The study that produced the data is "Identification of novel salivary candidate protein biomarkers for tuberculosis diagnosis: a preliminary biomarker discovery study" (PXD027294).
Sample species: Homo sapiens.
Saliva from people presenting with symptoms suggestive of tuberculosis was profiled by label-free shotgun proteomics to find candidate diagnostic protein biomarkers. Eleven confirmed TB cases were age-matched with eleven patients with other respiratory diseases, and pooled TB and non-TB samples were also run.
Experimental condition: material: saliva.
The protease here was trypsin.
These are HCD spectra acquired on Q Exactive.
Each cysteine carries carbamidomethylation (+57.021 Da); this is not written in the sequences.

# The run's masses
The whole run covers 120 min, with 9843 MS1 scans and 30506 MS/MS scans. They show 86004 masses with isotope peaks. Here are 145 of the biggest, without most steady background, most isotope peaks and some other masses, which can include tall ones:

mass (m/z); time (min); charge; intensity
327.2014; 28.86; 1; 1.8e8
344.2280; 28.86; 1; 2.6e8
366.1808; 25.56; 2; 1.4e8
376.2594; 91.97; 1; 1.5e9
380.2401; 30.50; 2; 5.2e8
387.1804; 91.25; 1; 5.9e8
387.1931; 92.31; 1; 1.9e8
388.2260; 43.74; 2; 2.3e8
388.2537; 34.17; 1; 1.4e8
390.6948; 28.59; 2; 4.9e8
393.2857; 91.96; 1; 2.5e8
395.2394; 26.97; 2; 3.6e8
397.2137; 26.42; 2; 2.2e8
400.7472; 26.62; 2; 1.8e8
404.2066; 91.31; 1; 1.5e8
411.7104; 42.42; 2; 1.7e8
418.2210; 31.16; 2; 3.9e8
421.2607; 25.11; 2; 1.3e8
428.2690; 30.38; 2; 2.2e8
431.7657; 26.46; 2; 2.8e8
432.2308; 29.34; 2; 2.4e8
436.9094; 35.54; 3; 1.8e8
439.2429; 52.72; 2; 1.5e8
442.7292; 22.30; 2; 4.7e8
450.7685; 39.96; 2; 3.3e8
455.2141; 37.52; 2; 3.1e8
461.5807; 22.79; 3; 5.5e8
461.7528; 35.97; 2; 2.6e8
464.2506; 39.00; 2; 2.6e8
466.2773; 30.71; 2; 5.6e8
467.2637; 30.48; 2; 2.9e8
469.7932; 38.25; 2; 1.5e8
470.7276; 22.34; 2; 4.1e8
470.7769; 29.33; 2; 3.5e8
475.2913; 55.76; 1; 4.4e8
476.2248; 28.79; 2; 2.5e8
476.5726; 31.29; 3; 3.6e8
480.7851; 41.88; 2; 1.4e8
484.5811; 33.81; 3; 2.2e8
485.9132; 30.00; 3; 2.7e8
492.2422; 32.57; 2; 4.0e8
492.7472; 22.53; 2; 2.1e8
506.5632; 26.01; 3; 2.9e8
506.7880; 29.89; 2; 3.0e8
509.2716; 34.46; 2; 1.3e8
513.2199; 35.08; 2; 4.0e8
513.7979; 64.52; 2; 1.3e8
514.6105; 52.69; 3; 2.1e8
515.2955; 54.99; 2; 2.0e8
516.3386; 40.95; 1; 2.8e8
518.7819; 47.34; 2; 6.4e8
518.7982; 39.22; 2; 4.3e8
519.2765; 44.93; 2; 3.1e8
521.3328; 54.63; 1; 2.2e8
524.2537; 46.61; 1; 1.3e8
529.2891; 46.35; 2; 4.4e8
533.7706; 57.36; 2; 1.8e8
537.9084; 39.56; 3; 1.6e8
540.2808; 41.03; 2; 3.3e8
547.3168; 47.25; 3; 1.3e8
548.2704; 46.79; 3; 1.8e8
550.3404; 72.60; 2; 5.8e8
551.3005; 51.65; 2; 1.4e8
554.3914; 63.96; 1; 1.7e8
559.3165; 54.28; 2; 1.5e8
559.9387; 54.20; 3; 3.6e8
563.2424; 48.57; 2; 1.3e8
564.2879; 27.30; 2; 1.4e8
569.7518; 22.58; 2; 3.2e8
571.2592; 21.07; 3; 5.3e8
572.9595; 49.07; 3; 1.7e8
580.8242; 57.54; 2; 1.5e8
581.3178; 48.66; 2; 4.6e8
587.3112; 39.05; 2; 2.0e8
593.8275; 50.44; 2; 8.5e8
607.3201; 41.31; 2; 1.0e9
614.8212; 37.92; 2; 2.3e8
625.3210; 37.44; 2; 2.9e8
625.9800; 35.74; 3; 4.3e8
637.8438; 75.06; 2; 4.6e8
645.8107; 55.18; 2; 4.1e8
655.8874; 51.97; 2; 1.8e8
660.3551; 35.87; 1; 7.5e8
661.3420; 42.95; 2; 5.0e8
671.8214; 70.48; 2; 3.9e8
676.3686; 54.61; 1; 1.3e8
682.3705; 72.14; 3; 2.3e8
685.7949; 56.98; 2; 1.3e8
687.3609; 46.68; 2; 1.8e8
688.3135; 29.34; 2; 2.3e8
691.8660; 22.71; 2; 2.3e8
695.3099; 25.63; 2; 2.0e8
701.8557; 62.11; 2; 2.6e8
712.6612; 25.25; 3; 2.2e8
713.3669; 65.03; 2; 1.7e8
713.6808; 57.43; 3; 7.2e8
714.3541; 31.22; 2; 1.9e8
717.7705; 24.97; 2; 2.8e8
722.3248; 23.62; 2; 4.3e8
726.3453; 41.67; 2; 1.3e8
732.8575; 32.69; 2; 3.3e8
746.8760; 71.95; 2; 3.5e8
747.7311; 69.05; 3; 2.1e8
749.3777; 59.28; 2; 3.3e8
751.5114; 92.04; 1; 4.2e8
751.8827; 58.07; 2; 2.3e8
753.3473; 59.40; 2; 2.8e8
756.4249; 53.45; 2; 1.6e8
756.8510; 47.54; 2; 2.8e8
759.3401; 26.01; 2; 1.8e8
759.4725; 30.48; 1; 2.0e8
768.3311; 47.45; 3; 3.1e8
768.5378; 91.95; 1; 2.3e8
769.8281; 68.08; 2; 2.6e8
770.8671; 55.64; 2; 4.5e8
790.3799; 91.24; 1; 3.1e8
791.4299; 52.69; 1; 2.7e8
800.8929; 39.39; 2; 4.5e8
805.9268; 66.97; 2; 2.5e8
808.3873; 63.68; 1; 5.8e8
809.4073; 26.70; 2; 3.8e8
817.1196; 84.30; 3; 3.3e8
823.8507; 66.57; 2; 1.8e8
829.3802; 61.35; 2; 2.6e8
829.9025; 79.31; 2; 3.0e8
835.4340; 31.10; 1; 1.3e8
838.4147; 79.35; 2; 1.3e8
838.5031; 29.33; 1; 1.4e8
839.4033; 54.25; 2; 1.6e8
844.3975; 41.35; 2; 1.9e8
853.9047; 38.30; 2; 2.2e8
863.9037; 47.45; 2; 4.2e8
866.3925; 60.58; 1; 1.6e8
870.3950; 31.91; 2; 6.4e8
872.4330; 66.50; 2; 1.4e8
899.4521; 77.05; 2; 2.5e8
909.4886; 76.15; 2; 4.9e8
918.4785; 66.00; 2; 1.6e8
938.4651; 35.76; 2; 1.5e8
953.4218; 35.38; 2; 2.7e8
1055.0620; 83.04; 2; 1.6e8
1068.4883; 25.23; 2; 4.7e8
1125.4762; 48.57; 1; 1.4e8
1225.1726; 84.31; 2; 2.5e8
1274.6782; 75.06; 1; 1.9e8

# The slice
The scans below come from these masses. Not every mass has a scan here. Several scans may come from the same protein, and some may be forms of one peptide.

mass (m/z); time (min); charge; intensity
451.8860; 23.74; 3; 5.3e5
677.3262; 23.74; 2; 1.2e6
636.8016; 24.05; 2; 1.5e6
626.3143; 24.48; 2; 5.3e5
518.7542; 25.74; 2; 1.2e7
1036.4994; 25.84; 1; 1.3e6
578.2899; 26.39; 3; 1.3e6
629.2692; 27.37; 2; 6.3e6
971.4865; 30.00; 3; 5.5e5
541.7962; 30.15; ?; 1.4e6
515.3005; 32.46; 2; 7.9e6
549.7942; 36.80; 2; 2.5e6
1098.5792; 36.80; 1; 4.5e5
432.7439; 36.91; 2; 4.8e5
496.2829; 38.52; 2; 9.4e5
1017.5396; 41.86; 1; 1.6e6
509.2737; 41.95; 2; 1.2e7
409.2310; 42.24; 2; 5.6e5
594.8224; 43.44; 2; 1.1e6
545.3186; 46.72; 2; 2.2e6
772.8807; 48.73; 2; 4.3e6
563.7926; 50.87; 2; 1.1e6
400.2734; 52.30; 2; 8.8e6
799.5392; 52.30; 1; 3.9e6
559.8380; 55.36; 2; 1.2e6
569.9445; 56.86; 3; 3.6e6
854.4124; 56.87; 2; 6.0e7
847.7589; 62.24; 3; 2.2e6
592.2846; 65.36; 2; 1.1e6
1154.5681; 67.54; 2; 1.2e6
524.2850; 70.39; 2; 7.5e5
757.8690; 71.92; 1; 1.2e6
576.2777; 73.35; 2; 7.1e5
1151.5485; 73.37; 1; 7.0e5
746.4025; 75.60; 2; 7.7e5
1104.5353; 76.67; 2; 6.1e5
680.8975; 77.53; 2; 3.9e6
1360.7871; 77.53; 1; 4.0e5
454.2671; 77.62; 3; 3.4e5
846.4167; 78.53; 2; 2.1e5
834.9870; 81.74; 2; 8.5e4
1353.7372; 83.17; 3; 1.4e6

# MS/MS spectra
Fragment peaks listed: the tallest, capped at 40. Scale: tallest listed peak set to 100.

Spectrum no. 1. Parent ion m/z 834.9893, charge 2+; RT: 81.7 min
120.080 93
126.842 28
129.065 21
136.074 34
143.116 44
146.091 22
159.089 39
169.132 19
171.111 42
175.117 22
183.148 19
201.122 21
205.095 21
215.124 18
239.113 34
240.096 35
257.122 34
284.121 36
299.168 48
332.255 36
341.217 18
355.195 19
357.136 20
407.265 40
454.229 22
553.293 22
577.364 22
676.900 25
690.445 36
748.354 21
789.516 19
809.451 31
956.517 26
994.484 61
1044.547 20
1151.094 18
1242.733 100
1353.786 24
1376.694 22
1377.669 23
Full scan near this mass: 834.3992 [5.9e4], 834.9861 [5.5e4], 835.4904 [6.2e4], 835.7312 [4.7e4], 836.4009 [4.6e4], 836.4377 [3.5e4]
Rank 1: AVQQPDGLAVLGIFLK
Match confidence: highly likely, 90%
Identified fragments: y3+ (407.265), y5+ (577.364), y6+ (690.445), y7+ (789.516), y12+ (1242.733), b2+ (171.111), b3+ (299.168), y13-H2O++ (676.900), a2+ (143.116), internal GLAV (341.217), internal PDGLAV (553.293), imm. F (120.080)

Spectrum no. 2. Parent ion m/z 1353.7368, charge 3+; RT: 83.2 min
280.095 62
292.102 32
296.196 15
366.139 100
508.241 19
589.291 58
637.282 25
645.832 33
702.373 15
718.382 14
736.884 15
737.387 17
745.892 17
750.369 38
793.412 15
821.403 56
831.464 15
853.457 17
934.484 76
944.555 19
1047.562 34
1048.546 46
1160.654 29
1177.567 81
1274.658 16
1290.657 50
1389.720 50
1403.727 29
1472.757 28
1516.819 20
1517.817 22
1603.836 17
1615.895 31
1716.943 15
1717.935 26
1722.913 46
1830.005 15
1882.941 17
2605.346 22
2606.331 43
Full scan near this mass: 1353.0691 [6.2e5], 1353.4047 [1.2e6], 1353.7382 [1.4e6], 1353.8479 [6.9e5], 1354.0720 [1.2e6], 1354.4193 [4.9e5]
Rank 1: unidentified

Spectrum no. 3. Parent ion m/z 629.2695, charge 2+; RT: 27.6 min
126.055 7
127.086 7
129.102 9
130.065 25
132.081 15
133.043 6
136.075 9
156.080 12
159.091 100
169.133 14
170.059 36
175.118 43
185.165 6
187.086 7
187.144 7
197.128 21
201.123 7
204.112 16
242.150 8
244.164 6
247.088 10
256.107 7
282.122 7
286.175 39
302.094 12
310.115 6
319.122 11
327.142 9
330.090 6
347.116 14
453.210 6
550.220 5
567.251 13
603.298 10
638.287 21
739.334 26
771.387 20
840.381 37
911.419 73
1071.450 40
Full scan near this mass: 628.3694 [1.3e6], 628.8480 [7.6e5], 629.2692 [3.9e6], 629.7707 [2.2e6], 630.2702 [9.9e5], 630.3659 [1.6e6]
Rank 1: WCATTANYDR
Match confidence: almost certain, 99%
Identified fragments: y1+ (175.118), y3+ (453.210), y4+ (567.251), y5+ (638.287), y6+ (739.334), y7+ (840.381), y8+ (911.419), y9+ (1071.450), b2+ (347.116), y4-NH3+ (550.220), a2+ (319.122), imm. C(cam) (133.043), imm. Y (136.075), imm. W (159.091)

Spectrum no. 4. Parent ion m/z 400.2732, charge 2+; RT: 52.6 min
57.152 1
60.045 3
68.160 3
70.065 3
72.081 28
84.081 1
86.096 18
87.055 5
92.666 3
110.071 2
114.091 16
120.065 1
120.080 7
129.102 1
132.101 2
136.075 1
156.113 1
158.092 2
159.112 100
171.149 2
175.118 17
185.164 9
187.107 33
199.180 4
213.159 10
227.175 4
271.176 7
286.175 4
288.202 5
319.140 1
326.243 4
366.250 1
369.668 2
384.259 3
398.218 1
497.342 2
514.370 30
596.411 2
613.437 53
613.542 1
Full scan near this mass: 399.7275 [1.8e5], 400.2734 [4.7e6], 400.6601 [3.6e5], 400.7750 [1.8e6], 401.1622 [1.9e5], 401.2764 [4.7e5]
Rank 1: SVVLLLR
Match confidence: highly likely, 90%
Identified fragments: y1+ (175.118), y2+ (288.202), y4+ (514.370), y5+ (613.437), b2+ (187.107), b3+ (286.175), y1-NH3+ (158.092), y2-NH3+ (271.176), y3-NH3+ (384.259), y4-NH3+ (497.342), y5-NH3+ (596.411), a1+ (60.045), a2+ (159.112), internal VL-CO (185.164), internal LL-CO (199.180), internal VL (213.159), internal LL (227.175), internal VLL (326.243), imm. V (72.081), imm. L/I (86.096)

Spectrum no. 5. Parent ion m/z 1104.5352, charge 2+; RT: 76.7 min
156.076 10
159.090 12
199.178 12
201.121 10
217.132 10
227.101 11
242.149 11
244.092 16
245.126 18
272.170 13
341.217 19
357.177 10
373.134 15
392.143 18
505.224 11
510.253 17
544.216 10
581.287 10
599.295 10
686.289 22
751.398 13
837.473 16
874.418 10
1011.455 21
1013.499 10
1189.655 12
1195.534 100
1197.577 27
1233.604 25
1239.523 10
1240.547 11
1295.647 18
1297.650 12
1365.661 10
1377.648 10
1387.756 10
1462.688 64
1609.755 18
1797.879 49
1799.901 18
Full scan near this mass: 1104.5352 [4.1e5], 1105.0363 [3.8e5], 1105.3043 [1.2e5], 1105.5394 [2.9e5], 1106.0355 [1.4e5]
Rank 1: LLQDEFPGIPSPLDAAVECH
Match confidence: highly likely, 90%
Identified fragments: y1+ (156.076), y4+ (544.216), y6+ (686.289), y9+ (1011.455), y11+ (1195.534), y14+ (1462.688), y15+ (1609.755), b5+ (599.295), b5-H2O+ (581.287), a2+ (199.178), internal AAV (242.149), internal LQD (357.177), internal QDE (373.134), internal DEF (392.143), internal PSPLD (510.253)

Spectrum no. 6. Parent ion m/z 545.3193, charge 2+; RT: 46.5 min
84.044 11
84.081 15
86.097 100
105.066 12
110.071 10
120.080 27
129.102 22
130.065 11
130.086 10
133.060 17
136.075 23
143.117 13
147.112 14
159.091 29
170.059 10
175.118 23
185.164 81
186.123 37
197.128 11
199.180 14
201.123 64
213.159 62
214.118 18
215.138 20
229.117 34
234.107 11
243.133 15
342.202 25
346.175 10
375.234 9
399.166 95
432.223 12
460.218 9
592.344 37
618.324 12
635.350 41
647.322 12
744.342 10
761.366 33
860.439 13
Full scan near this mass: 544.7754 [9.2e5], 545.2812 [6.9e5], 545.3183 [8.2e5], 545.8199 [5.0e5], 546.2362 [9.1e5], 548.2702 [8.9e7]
Rank 1: VLEIPYK(carb)GK
Match confidence: highly likely, 90%
Identified fragments: y1+ (147.112), y3+ (375.234), y5+ (635.350), b2+ (213.159), b3+ (342.202), y1-H2O+ (129.102), y1-NH3+ (130.086), y2-H2O+ (186.123), y5-NH3+ (618.324), a2+ (185.164), internal PYK(carb) (432.223), imm. E-H2O (84.044), imm. K-NH3 (84.081), imm. L/I (86.097), imm. Y (136.075)

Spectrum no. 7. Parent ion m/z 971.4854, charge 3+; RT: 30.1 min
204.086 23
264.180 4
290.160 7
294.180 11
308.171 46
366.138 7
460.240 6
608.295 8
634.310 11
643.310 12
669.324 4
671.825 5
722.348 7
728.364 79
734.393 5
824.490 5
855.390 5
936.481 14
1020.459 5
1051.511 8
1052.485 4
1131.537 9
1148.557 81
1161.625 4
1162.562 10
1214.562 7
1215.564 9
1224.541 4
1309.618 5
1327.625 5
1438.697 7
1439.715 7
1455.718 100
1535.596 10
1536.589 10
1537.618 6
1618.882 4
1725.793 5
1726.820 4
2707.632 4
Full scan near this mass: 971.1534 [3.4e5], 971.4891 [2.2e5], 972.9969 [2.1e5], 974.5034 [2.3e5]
Rank 1: no peptide assigned

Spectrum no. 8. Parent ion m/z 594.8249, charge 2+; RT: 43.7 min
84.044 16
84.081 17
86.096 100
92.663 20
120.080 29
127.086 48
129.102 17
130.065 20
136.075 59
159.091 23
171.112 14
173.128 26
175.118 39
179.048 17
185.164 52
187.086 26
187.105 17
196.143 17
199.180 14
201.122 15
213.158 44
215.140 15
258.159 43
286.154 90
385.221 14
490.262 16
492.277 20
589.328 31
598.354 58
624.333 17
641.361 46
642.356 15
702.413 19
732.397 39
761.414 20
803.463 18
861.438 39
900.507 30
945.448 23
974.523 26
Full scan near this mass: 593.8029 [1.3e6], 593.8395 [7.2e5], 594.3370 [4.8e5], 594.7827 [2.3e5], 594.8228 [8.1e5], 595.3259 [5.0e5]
Rank 1: VWVYPPEK(carb)K
Match confidence: less likely, 35%
Close rivals: another sequence or form - more likely than not, 65%
Identified fragments: y5+ (641.361), b2+ (286.154), b3+ (385.221), y1-H2O+ (129.102), y5-NH3+ (624.333), a2+ (258.159), imm. E-H2O (84.044), imm. K-NH3 (84.081), imm. Y (136.075), imm. W (159.091)

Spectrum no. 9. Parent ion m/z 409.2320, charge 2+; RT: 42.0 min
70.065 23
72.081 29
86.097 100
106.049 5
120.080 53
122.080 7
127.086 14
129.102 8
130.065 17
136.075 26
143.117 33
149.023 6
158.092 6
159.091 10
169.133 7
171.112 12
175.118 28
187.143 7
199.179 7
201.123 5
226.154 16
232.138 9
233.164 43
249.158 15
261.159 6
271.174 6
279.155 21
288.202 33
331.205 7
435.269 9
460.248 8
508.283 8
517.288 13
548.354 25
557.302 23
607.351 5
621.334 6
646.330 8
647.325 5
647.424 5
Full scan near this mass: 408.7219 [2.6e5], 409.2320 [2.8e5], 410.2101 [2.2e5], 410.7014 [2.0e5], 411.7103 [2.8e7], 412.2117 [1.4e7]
Rank 1: LFPGDLR
Match confidence: highly likely, 90%
Identified fragments: y1+ (175.118), y2+ (288.202), y4+ (460.248), y5+ (557.302), y5++ (279.155), b2+ (261.159), y1-NH3+ (158.092), y2-NH3+ (271.174), a2+ (233.164), imm. P (70.065), imm. L/I (86.097), imm. F (120.080)

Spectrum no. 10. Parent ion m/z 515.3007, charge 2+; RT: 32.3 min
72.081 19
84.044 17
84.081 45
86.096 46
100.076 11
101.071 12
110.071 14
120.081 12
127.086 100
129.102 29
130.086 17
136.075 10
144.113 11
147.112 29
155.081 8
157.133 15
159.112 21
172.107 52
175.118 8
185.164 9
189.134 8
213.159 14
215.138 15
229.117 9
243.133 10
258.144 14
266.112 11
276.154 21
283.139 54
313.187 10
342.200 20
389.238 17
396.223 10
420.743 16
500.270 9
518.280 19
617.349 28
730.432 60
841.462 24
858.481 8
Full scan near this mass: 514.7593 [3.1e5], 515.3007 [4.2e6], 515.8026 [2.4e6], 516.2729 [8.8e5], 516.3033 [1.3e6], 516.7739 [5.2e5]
Rank 1: (carb)-KQLVEIEK
Match confidence: more likely than not, 80%
Close rivals: K(carb)QLVEIEK - less likely, 10%
The site of the modification is ambiguous.
Identified fragments (best match): y1+ (147.112), y2+ (276.154), y3+ (389.238), y4+ (518.280), y5+ (617.349), y6+ (730.432), b1+ (172.107), y1-H2O+ (129.102), y1-NH3+ (130.086), y2-H2O+ (258.144), y4-H2O+ (500.270), y7-NH3+ (841.462), y7-H2O++ (420.743), b2-NH3+ (283.139), b3-NH3+ (396.223), a1+ (144.113), internal LV-CO (185.164), internal LV (213.159), internal EI-CO (215.138), internal VE (229.117), internal EI (243.133), internal LVE (342.200), imm. V (72.081), imm. E-H2O (84.044), imm. K-NH3 (84.081), imm. L/I (86.096), imm. Q (101.071)

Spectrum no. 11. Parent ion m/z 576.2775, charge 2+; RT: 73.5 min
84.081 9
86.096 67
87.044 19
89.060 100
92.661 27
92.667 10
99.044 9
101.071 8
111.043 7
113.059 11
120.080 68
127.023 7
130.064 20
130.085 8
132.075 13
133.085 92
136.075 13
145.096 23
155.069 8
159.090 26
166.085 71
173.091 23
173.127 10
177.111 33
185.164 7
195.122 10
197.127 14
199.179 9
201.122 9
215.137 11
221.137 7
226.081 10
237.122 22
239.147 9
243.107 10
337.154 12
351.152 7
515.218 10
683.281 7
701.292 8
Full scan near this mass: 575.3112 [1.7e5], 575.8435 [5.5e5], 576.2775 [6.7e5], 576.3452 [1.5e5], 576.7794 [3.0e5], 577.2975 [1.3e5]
Rank 1: NQGNTWLTAF
Match confidence: almost certain, 99%
Identified fragments: y1+ (166.085), y2+ (237.122), b2+ (243.107), b5+ (515.218), b6+ (701.292), b2-NH3+ (226.081), b6-H2O+ (683.281), imm. L/I (86.096), imm. Q (101.071), imm. F (120.080), imm. W (159.090)

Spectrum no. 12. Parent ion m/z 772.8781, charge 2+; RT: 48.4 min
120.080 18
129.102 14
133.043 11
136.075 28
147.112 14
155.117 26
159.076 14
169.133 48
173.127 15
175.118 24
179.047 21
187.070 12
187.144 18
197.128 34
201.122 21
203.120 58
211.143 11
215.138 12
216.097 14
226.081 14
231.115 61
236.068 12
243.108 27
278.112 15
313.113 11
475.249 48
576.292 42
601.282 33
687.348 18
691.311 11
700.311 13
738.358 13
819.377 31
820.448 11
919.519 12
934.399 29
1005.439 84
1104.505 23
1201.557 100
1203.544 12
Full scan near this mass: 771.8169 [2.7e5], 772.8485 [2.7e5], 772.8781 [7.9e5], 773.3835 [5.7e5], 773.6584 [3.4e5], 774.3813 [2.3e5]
Rank 1: VMLPVADQDQCIR
Match confidence: almost certain, 99%
Identified fragments: y1+ (175.118), y4+ (576.292), y5+ (691.311), y6+ (819.377), y7+ (934.399), y8+ (1005.439), y9+ (1104.505), y10+ (1201.557), y10++ (601.282), b2+ (231.115), a2+ (203.120), internal AD-CO (159.076), internal PV-CO (169.133), internal AD (187.070), internal PV (197.128), internal LP (211.143), imm. C(cam) (133.043)

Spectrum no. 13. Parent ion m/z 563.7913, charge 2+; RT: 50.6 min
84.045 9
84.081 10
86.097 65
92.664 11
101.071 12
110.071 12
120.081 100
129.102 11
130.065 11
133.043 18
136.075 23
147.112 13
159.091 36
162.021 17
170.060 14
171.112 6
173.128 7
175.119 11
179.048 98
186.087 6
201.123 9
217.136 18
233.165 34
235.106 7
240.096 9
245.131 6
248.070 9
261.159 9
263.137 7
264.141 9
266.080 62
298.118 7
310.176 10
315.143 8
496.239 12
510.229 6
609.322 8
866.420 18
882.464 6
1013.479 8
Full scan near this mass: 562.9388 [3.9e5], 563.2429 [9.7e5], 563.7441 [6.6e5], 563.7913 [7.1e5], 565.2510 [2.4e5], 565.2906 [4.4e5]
Rank 1: LFEQLGEYK
Match confidence: highly likely, 90%
Identified fragments: y1+ (147.112), y2+ (310.176), y4+ (496.239), y5+ (609.322), y7+ (866.420), b2+ (261.159), y1-H2O+ (129.102), a2+ (233.165), imm. E-H2O (84.045), imm. K-NH3 (84.081), imm. L/I (86.097), imm. Q (101.071), imm. F (120.081), imm. Y (136.075)

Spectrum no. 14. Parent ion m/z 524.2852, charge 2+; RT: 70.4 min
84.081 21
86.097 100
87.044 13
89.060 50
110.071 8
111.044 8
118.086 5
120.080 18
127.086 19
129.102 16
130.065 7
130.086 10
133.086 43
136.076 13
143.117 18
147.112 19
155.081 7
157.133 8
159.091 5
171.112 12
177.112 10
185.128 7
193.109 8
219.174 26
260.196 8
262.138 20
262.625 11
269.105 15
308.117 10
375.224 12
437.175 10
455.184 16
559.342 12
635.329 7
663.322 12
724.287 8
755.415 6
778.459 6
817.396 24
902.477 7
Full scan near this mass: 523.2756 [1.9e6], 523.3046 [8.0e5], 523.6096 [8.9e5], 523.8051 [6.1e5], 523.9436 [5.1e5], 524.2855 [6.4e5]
Rank 1: DRPFFPGLV
Match confidence: about even, 50%
Close rivals: another sequence or form - about even, 50%
Identified fragments: y1+ (118.086), b5+ (663.322), b7+ (817.396), a5+ (635.329), imm. L/I (86.097), imm. F (120.080)

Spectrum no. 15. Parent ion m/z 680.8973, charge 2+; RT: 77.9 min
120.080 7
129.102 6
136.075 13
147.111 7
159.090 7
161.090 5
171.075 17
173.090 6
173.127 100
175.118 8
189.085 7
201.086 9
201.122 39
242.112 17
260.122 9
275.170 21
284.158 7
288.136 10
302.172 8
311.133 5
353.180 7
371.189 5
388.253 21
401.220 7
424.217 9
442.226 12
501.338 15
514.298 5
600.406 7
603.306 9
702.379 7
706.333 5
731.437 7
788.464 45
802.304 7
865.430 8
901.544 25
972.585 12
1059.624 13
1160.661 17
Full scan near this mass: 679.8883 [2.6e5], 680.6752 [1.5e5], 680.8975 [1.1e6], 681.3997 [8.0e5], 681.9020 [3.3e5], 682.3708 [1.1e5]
Rank 1: SITSALGMVLLGAK
Match confidence: almost certain, 99%
Identified fragments: y1+ (147.111), y3+ (275.170), y4+ (388.253), y5+ (501.338), y6+ (600.406), y7+ (731.437), y8+ (788.464), y9+ (901.544), y10+ (972.585), y11+ (1059.624), y12+ (1160.661), b2+ (201.122), b3+ (302.172), y1-H2O+ (129.102), b3-H2O+ (284.158), b4-H2O+ (371.189), b5-H2O+ (442.226), a2+ (173.127), internal TS-CO (161.090), internal TS-H2O (171.075), internal TS (189.085), internal TSA-H2O (242.112), internal TSA (260.122), internal GMV (288.136), internal LGMV (401.220)

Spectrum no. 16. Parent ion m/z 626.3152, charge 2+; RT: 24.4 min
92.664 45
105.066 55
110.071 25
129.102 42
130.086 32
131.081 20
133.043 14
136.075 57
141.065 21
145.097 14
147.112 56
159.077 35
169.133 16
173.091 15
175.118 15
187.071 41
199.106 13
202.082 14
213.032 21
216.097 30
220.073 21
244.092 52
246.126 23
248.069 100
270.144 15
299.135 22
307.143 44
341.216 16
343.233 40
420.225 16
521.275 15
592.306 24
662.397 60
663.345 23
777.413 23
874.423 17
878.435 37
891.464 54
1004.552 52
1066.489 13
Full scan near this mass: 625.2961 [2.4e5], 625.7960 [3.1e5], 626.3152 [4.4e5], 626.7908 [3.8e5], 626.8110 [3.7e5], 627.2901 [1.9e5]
Rank 1: SCINDYRPVK
Match confidence: highly likely, 90%
Identified fragments: y1+ (147.112), y3+ (343.233), y5+ (662.397), y7+ (891.464), y8+ (1004.552), b2+ (248.069), y1-H2O+ (129.102), y1-NH3+ (130.086), a2+ (220.073), imm. C(cam) (133.043), imm. Y (136.075)

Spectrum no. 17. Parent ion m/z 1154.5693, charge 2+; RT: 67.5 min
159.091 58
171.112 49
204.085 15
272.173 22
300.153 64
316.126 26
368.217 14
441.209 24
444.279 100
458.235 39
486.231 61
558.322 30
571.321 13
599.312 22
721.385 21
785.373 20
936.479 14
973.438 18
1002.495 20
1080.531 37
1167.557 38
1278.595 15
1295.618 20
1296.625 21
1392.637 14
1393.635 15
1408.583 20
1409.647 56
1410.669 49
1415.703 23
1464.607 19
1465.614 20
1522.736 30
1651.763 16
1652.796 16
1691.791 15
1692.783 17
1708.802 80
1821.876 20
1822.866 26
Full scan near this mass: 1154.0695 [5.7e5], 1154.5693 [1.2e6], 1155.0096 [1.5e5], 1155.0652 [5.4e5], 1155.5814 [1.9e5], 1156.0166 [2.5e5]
Rank 1: LEWIGEIYHSGSTNYNPSLK
Match confidence: more likely than not, 80%
Close rivals: LEWGIEIYHSGSTNYNPSLK - less likely, 10%
The peaks leave doubt about the order of one residue pair.
Identified fragments (best match): y4+ (444.279), y5+ (558.322), y6+ (721.385), y8+ (936.479), y10+ (1080.531), y11+ (1167.557), b5+ (599.312), y15-H2O+ (1691.791), y15-NH3+ (1692.783), b14-H2O++ (785.373), a5+ (571.321), internal IGE (300.153), internal EWIG (486.231), imm. W (159.091)

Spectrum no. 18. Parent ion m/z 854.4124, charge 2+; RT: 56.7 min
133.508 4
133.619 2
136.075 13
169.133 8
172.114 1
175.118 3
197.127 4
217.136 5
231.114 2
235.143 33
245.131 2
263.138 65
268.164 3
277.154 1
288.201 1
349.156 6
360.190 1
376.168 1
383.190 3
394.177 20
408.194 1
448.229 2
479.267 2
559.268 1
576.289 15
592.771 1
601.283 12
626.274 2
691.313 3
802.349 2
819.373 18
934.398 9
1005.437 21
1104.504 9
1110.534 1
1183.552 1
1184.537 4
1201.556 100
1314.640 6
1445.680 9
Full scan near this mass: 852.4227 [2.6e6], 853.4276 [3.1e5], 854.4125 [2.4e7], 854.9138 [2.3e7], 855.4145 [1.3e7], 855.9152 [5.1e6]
Compared with scan 12, the neutral mass is about 163.07 Da heavier. The peaks in common include that scan's y4+, y5+, y6+, y7+, y8+, y9+, y10+ and y10++. Shifted by that mass: scan 12's b2+ to 394.177 (b3+ here).
Rank 1: YVMLPVADQDQCIR
Match confidence: almost certain, 99%
Identified fragments: y1+ (175.118), y2+ (288.201), y3+ (448.229), y4+ (576.289), y5+ (691.313), y6+ (819.373), y7+ (934.398), y8+ (1005.437), y9+ (1104.504), y10+ (1201.556), y10++ (601.283), y11+ (1314.640), y12+ (1445.680), b2+ (263.138), b3+ (394.177), y4-NH3+ (559.268), y6-NH3+ (802.349), y10-H2O+ (1183.552), y10-NH3+ (1184.537), y10-NH3++ (592.771), b3-H2O+ (376.168), a2+ (235.143), internal PV-CO (169.133), internal PV (197.127), internal ML-CO (217.136), internal VM (231.114), internal ML (245.131), internal PVA (268.164), internal PVAD (383.190), internal PVADQD (626.274), imm. Y (136.075)

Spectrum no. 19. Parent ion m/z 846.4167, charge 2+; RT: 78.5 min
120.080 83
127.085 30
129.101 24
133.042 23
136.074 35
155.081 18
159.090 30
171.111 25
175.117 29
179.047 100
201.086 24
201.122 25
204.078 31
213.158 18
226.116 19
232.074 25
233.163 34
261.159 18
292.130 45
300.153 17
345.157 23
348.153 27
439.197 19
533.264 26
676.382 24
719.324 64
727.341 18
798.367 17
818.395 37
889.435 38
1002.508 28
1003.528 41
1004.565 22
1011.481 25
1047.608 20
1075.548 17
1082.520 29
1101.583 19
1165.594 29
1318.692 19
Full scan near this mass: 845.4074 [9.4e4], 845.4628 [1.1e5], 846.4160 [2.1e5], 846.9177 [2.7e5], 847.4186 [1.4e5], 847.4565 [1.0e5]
Rank 1: unidentified

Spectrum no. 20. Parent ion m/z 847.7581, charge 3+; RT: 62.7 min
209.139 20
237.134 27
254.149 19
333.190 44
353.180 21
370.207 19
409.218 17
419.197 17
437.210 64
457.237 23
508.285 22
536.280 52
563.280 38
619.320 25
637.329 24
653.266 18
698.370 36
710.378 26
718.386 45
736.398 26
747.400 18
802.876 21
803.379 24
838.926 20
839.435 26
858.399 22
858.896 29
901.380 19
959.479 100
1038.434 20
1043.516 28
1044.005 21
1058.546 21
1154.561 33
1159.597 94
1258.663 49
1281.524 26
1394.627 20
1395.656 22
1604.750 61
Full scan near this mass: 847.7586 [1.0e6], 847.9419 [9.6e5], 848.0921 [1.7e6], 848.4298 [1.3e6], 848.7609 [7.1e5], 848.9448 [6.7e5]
Rank 1: (carb)-TPKSPVGVQPILNEHTFCAGMSK
Match confidence: less likely, 25%
Close rivals: TPK(carb)SPVGVQPILNEHTFCAGMSK - less likely, 15%; another sequence or form - about even, 60%
The site of the modification is ambiguous.
Identified fragments (best match): y6+ (653.266), y8+ (901.380), y9+ (1038.434), y11+ (1281.524), y12+ (1394.627), y14+ (1604.750), y14++ (802.876), b3+ (370.207), b4+ (457.237), b7+ (710.378), b21++ (1154.561), y15-NH3++ (858.399), b3-NH3+ (353.180), b5-H2O+ (536.280), internal PVG (254.149), y14++ isotope (803.379), y15-NH3++ isotope (858.896)

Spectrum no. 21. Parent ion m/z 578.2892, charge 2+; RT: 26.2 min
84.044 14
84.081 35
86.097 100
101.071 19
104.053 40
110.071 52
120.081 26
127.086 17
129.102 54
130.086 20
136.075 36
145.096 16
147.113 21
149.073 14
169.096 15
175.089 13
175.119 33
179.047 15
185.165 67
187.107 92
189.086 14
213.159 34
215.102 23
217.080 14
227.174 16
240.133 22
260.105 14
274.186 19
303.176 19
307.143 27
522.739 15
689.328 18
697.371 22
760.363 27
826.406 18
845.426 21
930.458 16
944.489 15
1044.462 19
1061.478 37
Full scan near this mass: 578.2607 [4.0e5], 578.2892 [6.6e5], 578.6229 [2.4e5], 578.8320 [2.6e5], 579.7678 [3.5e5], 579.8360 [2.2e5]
Rank 1: DTLENTIGHR
Match confidence: about even, 50%
Close rivals: another sequence or form - about even, 50%
Identified fragments: y1+ (175.119), y6+ (697.371), y7+ (826.406), b2+ (217.080), a2+ (189.086), imm. E-H2O (84.044), imm. L/I (86.097), imm. H (110.071)

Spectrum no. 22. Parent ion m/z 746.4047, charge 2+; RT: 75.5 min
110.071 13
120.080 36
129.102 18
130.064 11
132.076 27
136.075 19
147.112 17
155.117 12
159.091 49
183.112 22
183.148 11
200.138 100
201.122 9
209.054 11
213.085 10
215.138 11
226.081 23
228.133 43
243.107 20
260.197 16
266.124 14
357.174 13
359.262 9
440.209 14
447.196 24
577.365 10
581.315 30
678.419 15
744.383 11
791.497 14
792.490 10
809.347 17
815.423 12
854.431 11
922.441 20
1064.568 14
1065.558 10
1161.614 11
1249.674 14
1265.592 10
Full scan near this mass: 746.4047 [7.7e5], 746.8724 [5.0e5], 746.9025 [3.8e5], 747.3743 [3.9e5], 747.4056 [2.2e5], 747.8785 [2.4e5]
Rank 1: NQGNTWLTAFVLK
Match confidence: almost certain, 99%
Identified fragments: y1+ (147.112), y2+ (260.197), y3+ (359.262), y5+ (577.365), y6+ (678.419), y7+ (791.497), y11+ (1249.674), b2+ (243.107), y1-H2O+ (129.102), b2-NH3+ (226.081), imm. F (120.080), imm. W (159.091)

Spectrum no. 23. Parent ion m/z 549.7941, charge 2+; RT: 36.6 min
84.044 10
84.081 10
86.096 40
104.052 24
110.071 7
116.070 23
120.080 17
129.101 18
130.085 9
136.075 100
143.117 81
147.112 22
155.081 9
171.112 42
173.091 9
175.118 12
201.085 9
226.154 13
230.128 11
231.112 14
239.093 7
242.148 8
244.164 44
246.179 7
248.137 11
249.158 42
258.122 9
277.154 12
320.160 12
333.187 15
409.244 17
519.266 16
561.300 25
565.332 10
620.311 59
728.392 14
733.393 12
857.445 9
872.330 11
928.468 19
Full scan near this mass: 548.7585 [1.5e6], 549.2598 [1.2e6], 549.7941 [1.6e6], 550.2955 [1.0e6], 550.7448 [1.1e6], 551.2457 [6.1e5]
Rank 1: AVAEYGVYVK
Match confidence: almost certain, 99%
Identified fragments: y1+ (147.112), y2+ (246.179), y3+ (409.244), y5+ (565.332), y6+ (728.392), y8+ (928.468), b2+ (171.112), b3+ (242.148), y1-H2O+ (129.101), y1-NH3+ (130.085), a2+ (143.117), internal AE-CO (173.091), internal AE (201.085), internal YGV (320.160), imm. E-H2O (84.044), imm. K-NH3 (84.081), imm. Y (136.075)

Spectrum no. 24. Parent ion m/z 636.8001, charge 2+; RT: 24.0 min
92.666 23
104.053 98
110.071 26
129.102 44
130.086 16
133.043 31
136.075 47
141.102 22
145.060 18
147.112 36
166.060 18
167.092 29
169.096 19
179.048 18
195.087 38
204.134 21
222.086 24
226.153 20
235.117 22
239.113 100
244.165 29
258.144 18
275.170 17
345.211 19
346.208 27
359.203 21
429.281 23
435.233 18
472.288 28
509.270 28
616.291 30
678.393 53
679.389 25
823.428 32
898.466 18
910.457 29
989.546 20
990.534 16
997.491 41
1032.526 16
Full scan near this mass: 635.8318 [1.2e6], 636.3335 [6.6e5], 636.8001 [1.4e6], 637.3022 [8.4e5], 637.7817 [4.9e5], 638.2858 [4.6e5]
Rank 1: VDCGYPHVTPK
Match confidence: highly likely, 90%
Identified fragments: y1+ (147.112), y2+ (244.165), y3+ (345.211), y6+ (678.393), y8+ (898.466), y1-H2O+ (129.102), y1-NH3+ (130.086), y2-H2O+ (226.153), internal PHVT (435.233), imm. H (110.071), imm. C(cam) (133.043), imm. Y (136.075)

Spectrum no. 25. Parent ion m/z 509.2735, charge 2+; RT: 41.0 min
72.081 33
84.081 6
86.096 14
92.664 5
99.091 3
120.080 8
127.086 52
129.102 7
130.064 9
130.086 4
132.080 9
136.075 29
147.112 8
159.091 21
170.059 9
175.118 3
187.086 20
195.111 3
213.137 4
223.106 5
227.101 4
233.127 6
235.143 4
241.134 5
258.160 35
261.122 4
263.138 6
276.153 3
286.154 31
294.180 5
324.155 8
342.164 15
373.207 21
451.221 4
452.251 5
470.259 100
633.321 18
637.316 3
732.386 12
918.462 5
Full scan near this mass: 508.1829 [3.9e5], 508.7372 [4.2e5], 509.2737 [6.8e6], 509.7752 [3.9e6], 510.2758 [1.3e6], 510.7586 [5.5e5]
Rank 1: VWVYPPEK
Match confidence: almost certain, 99%
Identified fragments: y1+ (147.112), y2+ (276.153), y3+ (373.207), y4+ (470.259), y5+ (633.321), y6+ (732.386), y7+ (918.462), b2+ (286.154), y1-H2O+ (129.102), y1-NH3+ (130.086), y4-H2O+ (452.251), y7-NH3++ (451.221), a2+ (258.160), internal PP (195.111), internal PE (227.101), internal YP-CO (233.127), internal VY-CO (235.143), internal YP (261.122), internal VY (263.138), internal PPE (324.155), imm. V (72.081), imm. K-NH3 (84.081), imm. Y (136.075), imm. W (159.091)

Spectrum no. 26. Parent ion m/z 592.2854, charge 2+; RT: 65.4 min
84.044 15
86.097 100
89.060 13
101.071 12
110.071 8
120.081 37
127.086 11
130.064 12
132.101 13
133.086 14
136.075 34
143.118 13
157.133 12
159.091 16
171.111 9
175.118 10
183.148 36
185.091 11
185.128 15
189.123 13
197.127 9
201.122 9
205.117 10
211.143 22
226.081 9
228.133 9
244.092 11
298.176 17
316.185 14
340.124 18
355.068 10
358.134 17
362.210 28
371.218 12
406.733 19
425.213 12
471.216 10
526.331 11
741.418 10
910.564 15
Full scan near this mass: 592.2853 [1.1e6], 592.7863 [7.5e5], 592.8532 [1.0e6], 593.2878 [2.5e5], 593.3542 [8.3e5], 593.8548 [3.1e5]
Rank 1: ENNIFYSPIS
Match confidence: more likely than not, 65%
Close rivals: another sequence or form - less likely, 35%
Identified fragments: y3+ (316.185), b2+ (244.092), b3+ (358.134), b4+ (471.216), y2-H2O+ (201.122), y3-H2O+ (298.176), b2-H2O+ (226.081), b3-H2O+ (340.124), internal PI-CO (183.148), internal SP (185.091), internal PI (211.143), internal NI (228.133), imm. E-H2O (84.044), imm. L/I (86.097), imm. F (120.081), imm. Y (136.075)

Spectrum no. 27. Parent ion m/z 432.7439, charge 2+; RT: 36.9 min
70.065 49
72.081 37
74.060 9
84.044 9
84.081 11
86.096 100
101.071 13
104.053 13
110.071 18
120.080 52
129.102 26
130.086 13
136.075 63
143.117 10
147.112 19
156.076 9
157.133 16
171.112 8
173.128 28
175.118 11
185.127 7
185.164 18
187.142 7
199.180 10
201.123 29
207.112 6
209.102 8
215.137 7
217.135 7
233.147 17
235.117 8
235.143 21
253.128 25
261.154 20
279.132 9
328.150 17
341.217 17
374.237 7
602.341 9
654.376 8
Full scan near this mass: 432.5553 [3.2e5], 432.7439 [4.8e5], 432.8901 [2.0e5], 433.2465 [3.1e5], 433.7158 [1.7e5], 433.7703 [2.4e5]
Rank 1: YVDLIGGK
Match confidence: more likely than not, 70%
Close rivals: another sequence or form - less likely, 30%
Identified fragments: y1+ (147.112), y3+ (261.154), y4+ (374.237), y6+ (602.341), y1-H2O+ (129.102), y1-NH3+ (130.086), a2+ (235.143), internal LIGG (341.217), imm. V (72.081), imm. K-NH3 (84.081), imm. L/I (86.096), imm. Y (136.075)

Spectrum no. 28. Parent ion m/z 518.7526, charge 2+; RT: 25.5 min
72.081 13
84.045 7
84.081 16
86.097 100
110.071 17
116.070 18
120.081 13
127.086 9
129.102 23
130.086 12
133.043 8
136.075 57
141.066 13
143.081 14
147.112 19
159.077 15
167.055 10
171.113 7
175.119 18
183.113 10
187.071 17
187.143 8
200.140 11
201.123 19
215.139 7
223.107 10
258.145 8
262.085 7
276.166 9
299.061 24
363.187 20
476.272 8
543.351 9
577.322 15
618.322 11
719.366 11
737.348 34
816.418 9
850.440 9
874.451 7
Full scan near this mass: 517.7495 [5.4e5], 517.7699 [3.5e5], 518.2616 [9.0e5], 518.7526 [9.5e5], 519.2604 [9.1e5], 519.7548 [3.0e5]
Rank 1: ADICTLSEK
Match confidence: almost certain, 99%
Identified fragments: y1+ (147.112), y3+ (363.187), y4+ (476.272), y5+ (577.322), y6+ (737.348), y7+ (850.440), b2+ (187.071), y1-H2O+ (129.102), y1-NH3+ (130.086), y2-H2O+ (258.145), a2+ (159.077), imm. E-H2O (84.045), imm. K-NH3 (84.081), imm. L/I (86.097), imm. C(cam) (133.043)

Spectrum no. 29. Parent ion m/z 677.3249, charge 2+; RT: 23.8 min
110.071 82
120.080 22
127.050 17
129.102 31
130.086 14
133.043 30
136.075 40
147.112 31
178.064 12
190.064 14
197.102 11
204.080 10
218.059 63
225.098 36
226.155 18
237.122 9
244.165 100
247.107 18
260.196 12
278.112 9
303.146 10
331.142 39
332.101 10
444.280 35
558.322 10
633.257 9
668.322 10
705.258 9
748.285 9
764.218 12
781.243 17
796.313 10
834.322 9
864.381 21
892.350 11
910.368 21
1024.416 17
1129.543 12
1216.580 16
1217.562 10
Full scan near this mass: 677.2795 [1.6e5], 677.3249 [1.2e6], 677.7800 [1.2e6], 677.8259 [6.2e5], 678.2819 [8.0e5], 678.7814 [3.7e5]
Rank 1: HSGSTYYNPSLK
Match confidence: almost certain, 99%
Identified fragments: y1+ (147.112), y2+ (260.196), y4+ (444.280), y5+ (558.322), y10+ (1129.543), y11+ (1216.580), b2+ (225.098), b6+ (633.257), b8+ (910.368), y1-H2O+ (129.102), y1-NH3+ (130.086), b8-H2O+ (892.350), a2+ (197.102), precursor-H2O++ (668.322), internal YN (278.112), imm. H (110.071), imm. Y (136.075)

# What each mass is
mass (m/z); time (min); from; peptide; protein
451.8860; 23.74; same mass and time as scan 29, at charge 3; HSGSTYYNPSLK; IGHV4-30-2 (or a close relative)
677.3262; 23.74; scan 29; HSGSTYYNPSLK; IGHV4-30-2 (or a close relative)
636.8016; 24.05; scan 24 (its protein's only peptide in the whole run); VDCGYPHVTPK; TFF3 (rests on one peptide)
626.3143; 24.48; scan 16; SCINDYRPVK; BST1
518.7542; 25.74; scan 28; ADICTLSEK; ALB
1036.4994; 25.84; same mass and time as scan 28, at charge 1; ADICTLSEK; ALB
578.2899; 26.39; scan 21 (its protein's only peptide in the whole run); DTLENTIGHR (only a guess); ECI1, if the peptide is right (rests on one peptide)
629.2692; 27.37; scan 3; WCATTANYDR; MMP9
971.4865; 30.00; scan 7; not assigned; -
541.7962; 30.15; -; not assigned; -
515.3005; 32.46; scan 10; (carb)-KQLVEIEK (site uncertain); HP (or a close relative)
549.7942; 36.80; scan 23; AVAEYGVYVK; HP (or a close relative)
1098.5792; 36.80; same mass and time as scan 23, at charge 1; AVAEYGVYVK; HP (or a close relative)
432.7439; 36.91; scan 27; YVDLIGGK (uncertain); APEH, if the peptide is right
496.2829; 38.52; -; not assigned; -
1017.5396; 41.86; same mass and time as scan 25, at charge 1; VWVYPPEK; HPX
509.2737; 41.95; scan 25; VWVYPPEK; HPX
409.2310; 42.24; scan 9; LFPGDLR; MMP9
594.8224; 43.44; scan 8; VWVYPPEK(carb)K (only a guess); HPX, if the peptide is right
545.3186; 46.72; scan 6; VLEIPYK(carb)GK; SERPINB3 (or a close relative)
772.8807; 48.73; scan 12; VMLPVADQDQCIR; HP
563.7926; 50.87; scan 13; LFEQLGEYK; ALB
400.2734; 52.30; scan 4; SVVLLLR; ALB
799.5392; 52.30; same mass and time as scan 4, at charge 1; SVVLLLR; ALB
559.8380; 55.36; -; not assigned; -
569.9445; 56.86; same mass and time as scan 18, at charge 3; YVMLPVADQDQCIR; HP
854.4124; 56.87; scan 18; YVMLPVADQDQCIR; HP
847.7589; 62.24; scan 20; (carb)-TPKSPVGVQPILNEHTFCAGMSK (only a guess); HP, if the peptide is right
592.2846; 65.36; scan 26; ENNIFYSPIS (uncertain); SERPINB3 (or a close relative), if the peptide is right
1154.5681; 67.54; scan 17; LEWIGEIYHSGSTNYNPSLK (uncertain); IGHV4-4, if the peptide is right
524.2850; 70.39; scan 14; DRPFFPGLV (uncertain); NME2 (or a close relative), if the peptide is right
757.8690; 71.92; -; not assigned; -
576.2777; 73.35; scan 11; NQGNTWLTAF; A2M (or a close relative)
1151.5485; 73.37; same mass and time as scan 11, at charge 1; NQGNTWLTAF; A2M (or a close relative)
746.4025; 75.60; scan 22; NQGNTWLTAFVLK; A2M (or a close relative)
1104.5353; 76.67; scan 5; LLQDEFPGIPSPLDAAVECH; HPX
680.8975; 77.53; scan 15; SITSALGMVLLGAK; SERPINB3 (or a close relative)
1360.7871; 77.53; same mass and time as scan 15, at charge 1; SITSALGMVLLGAK; SERPINB3 (or a close relative)
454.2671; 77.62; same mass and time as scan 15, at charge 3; SITSALGMVLLGAK; SERPINB3 (or a close relative)
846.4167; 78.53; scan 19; not assigned; -
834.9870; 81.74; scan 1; AVQQPDGLAVLGIFLK; CA2
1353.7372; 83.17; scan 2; not assigned; -

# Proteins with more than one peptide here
- Scans 3 and 9: 2 peptides of Matrix metalloproteinase-9 (MMP9, P14780). These scans cover residues 30-36 and 313-322 of its 707 residues.
- Scans 4, 13 and 28: 3 peptides of Albumin (ALB, P02768). These scans cover residues 366-372, 418-426 and 535-543 of its 609 residues.
- Scans 5 and 25: 2 peptides of Hemopexin (HPX, P02790). These scans cover residues 116-123 and 131-150 of its 462 residues. Scan 8 may belong here too.
- Scans 6 and 15: 2 peptides of Serpin B3 (SERPINB3, P29508). These scans cover residues 33-46 and 231-239 of its 390 residues. Each could also come from a close relative. Scan 26 may belong here too.
- Scans 10, 12, 18 and 23: 4 peptides of Haptoglobin (HP, P00738). These scans cover residues 228-235, 298-311 and 382-391 of its 406 residues. 2 of the peptides could also come from a close relative. Scan 20 may belong here too.
- Scans 11 and 22: 2 peptides of Alpha-2-macroglobulin (A2M, P01023). These scans cover residues 1035-1047 of its 1474 residues. Each could also come from a close relative.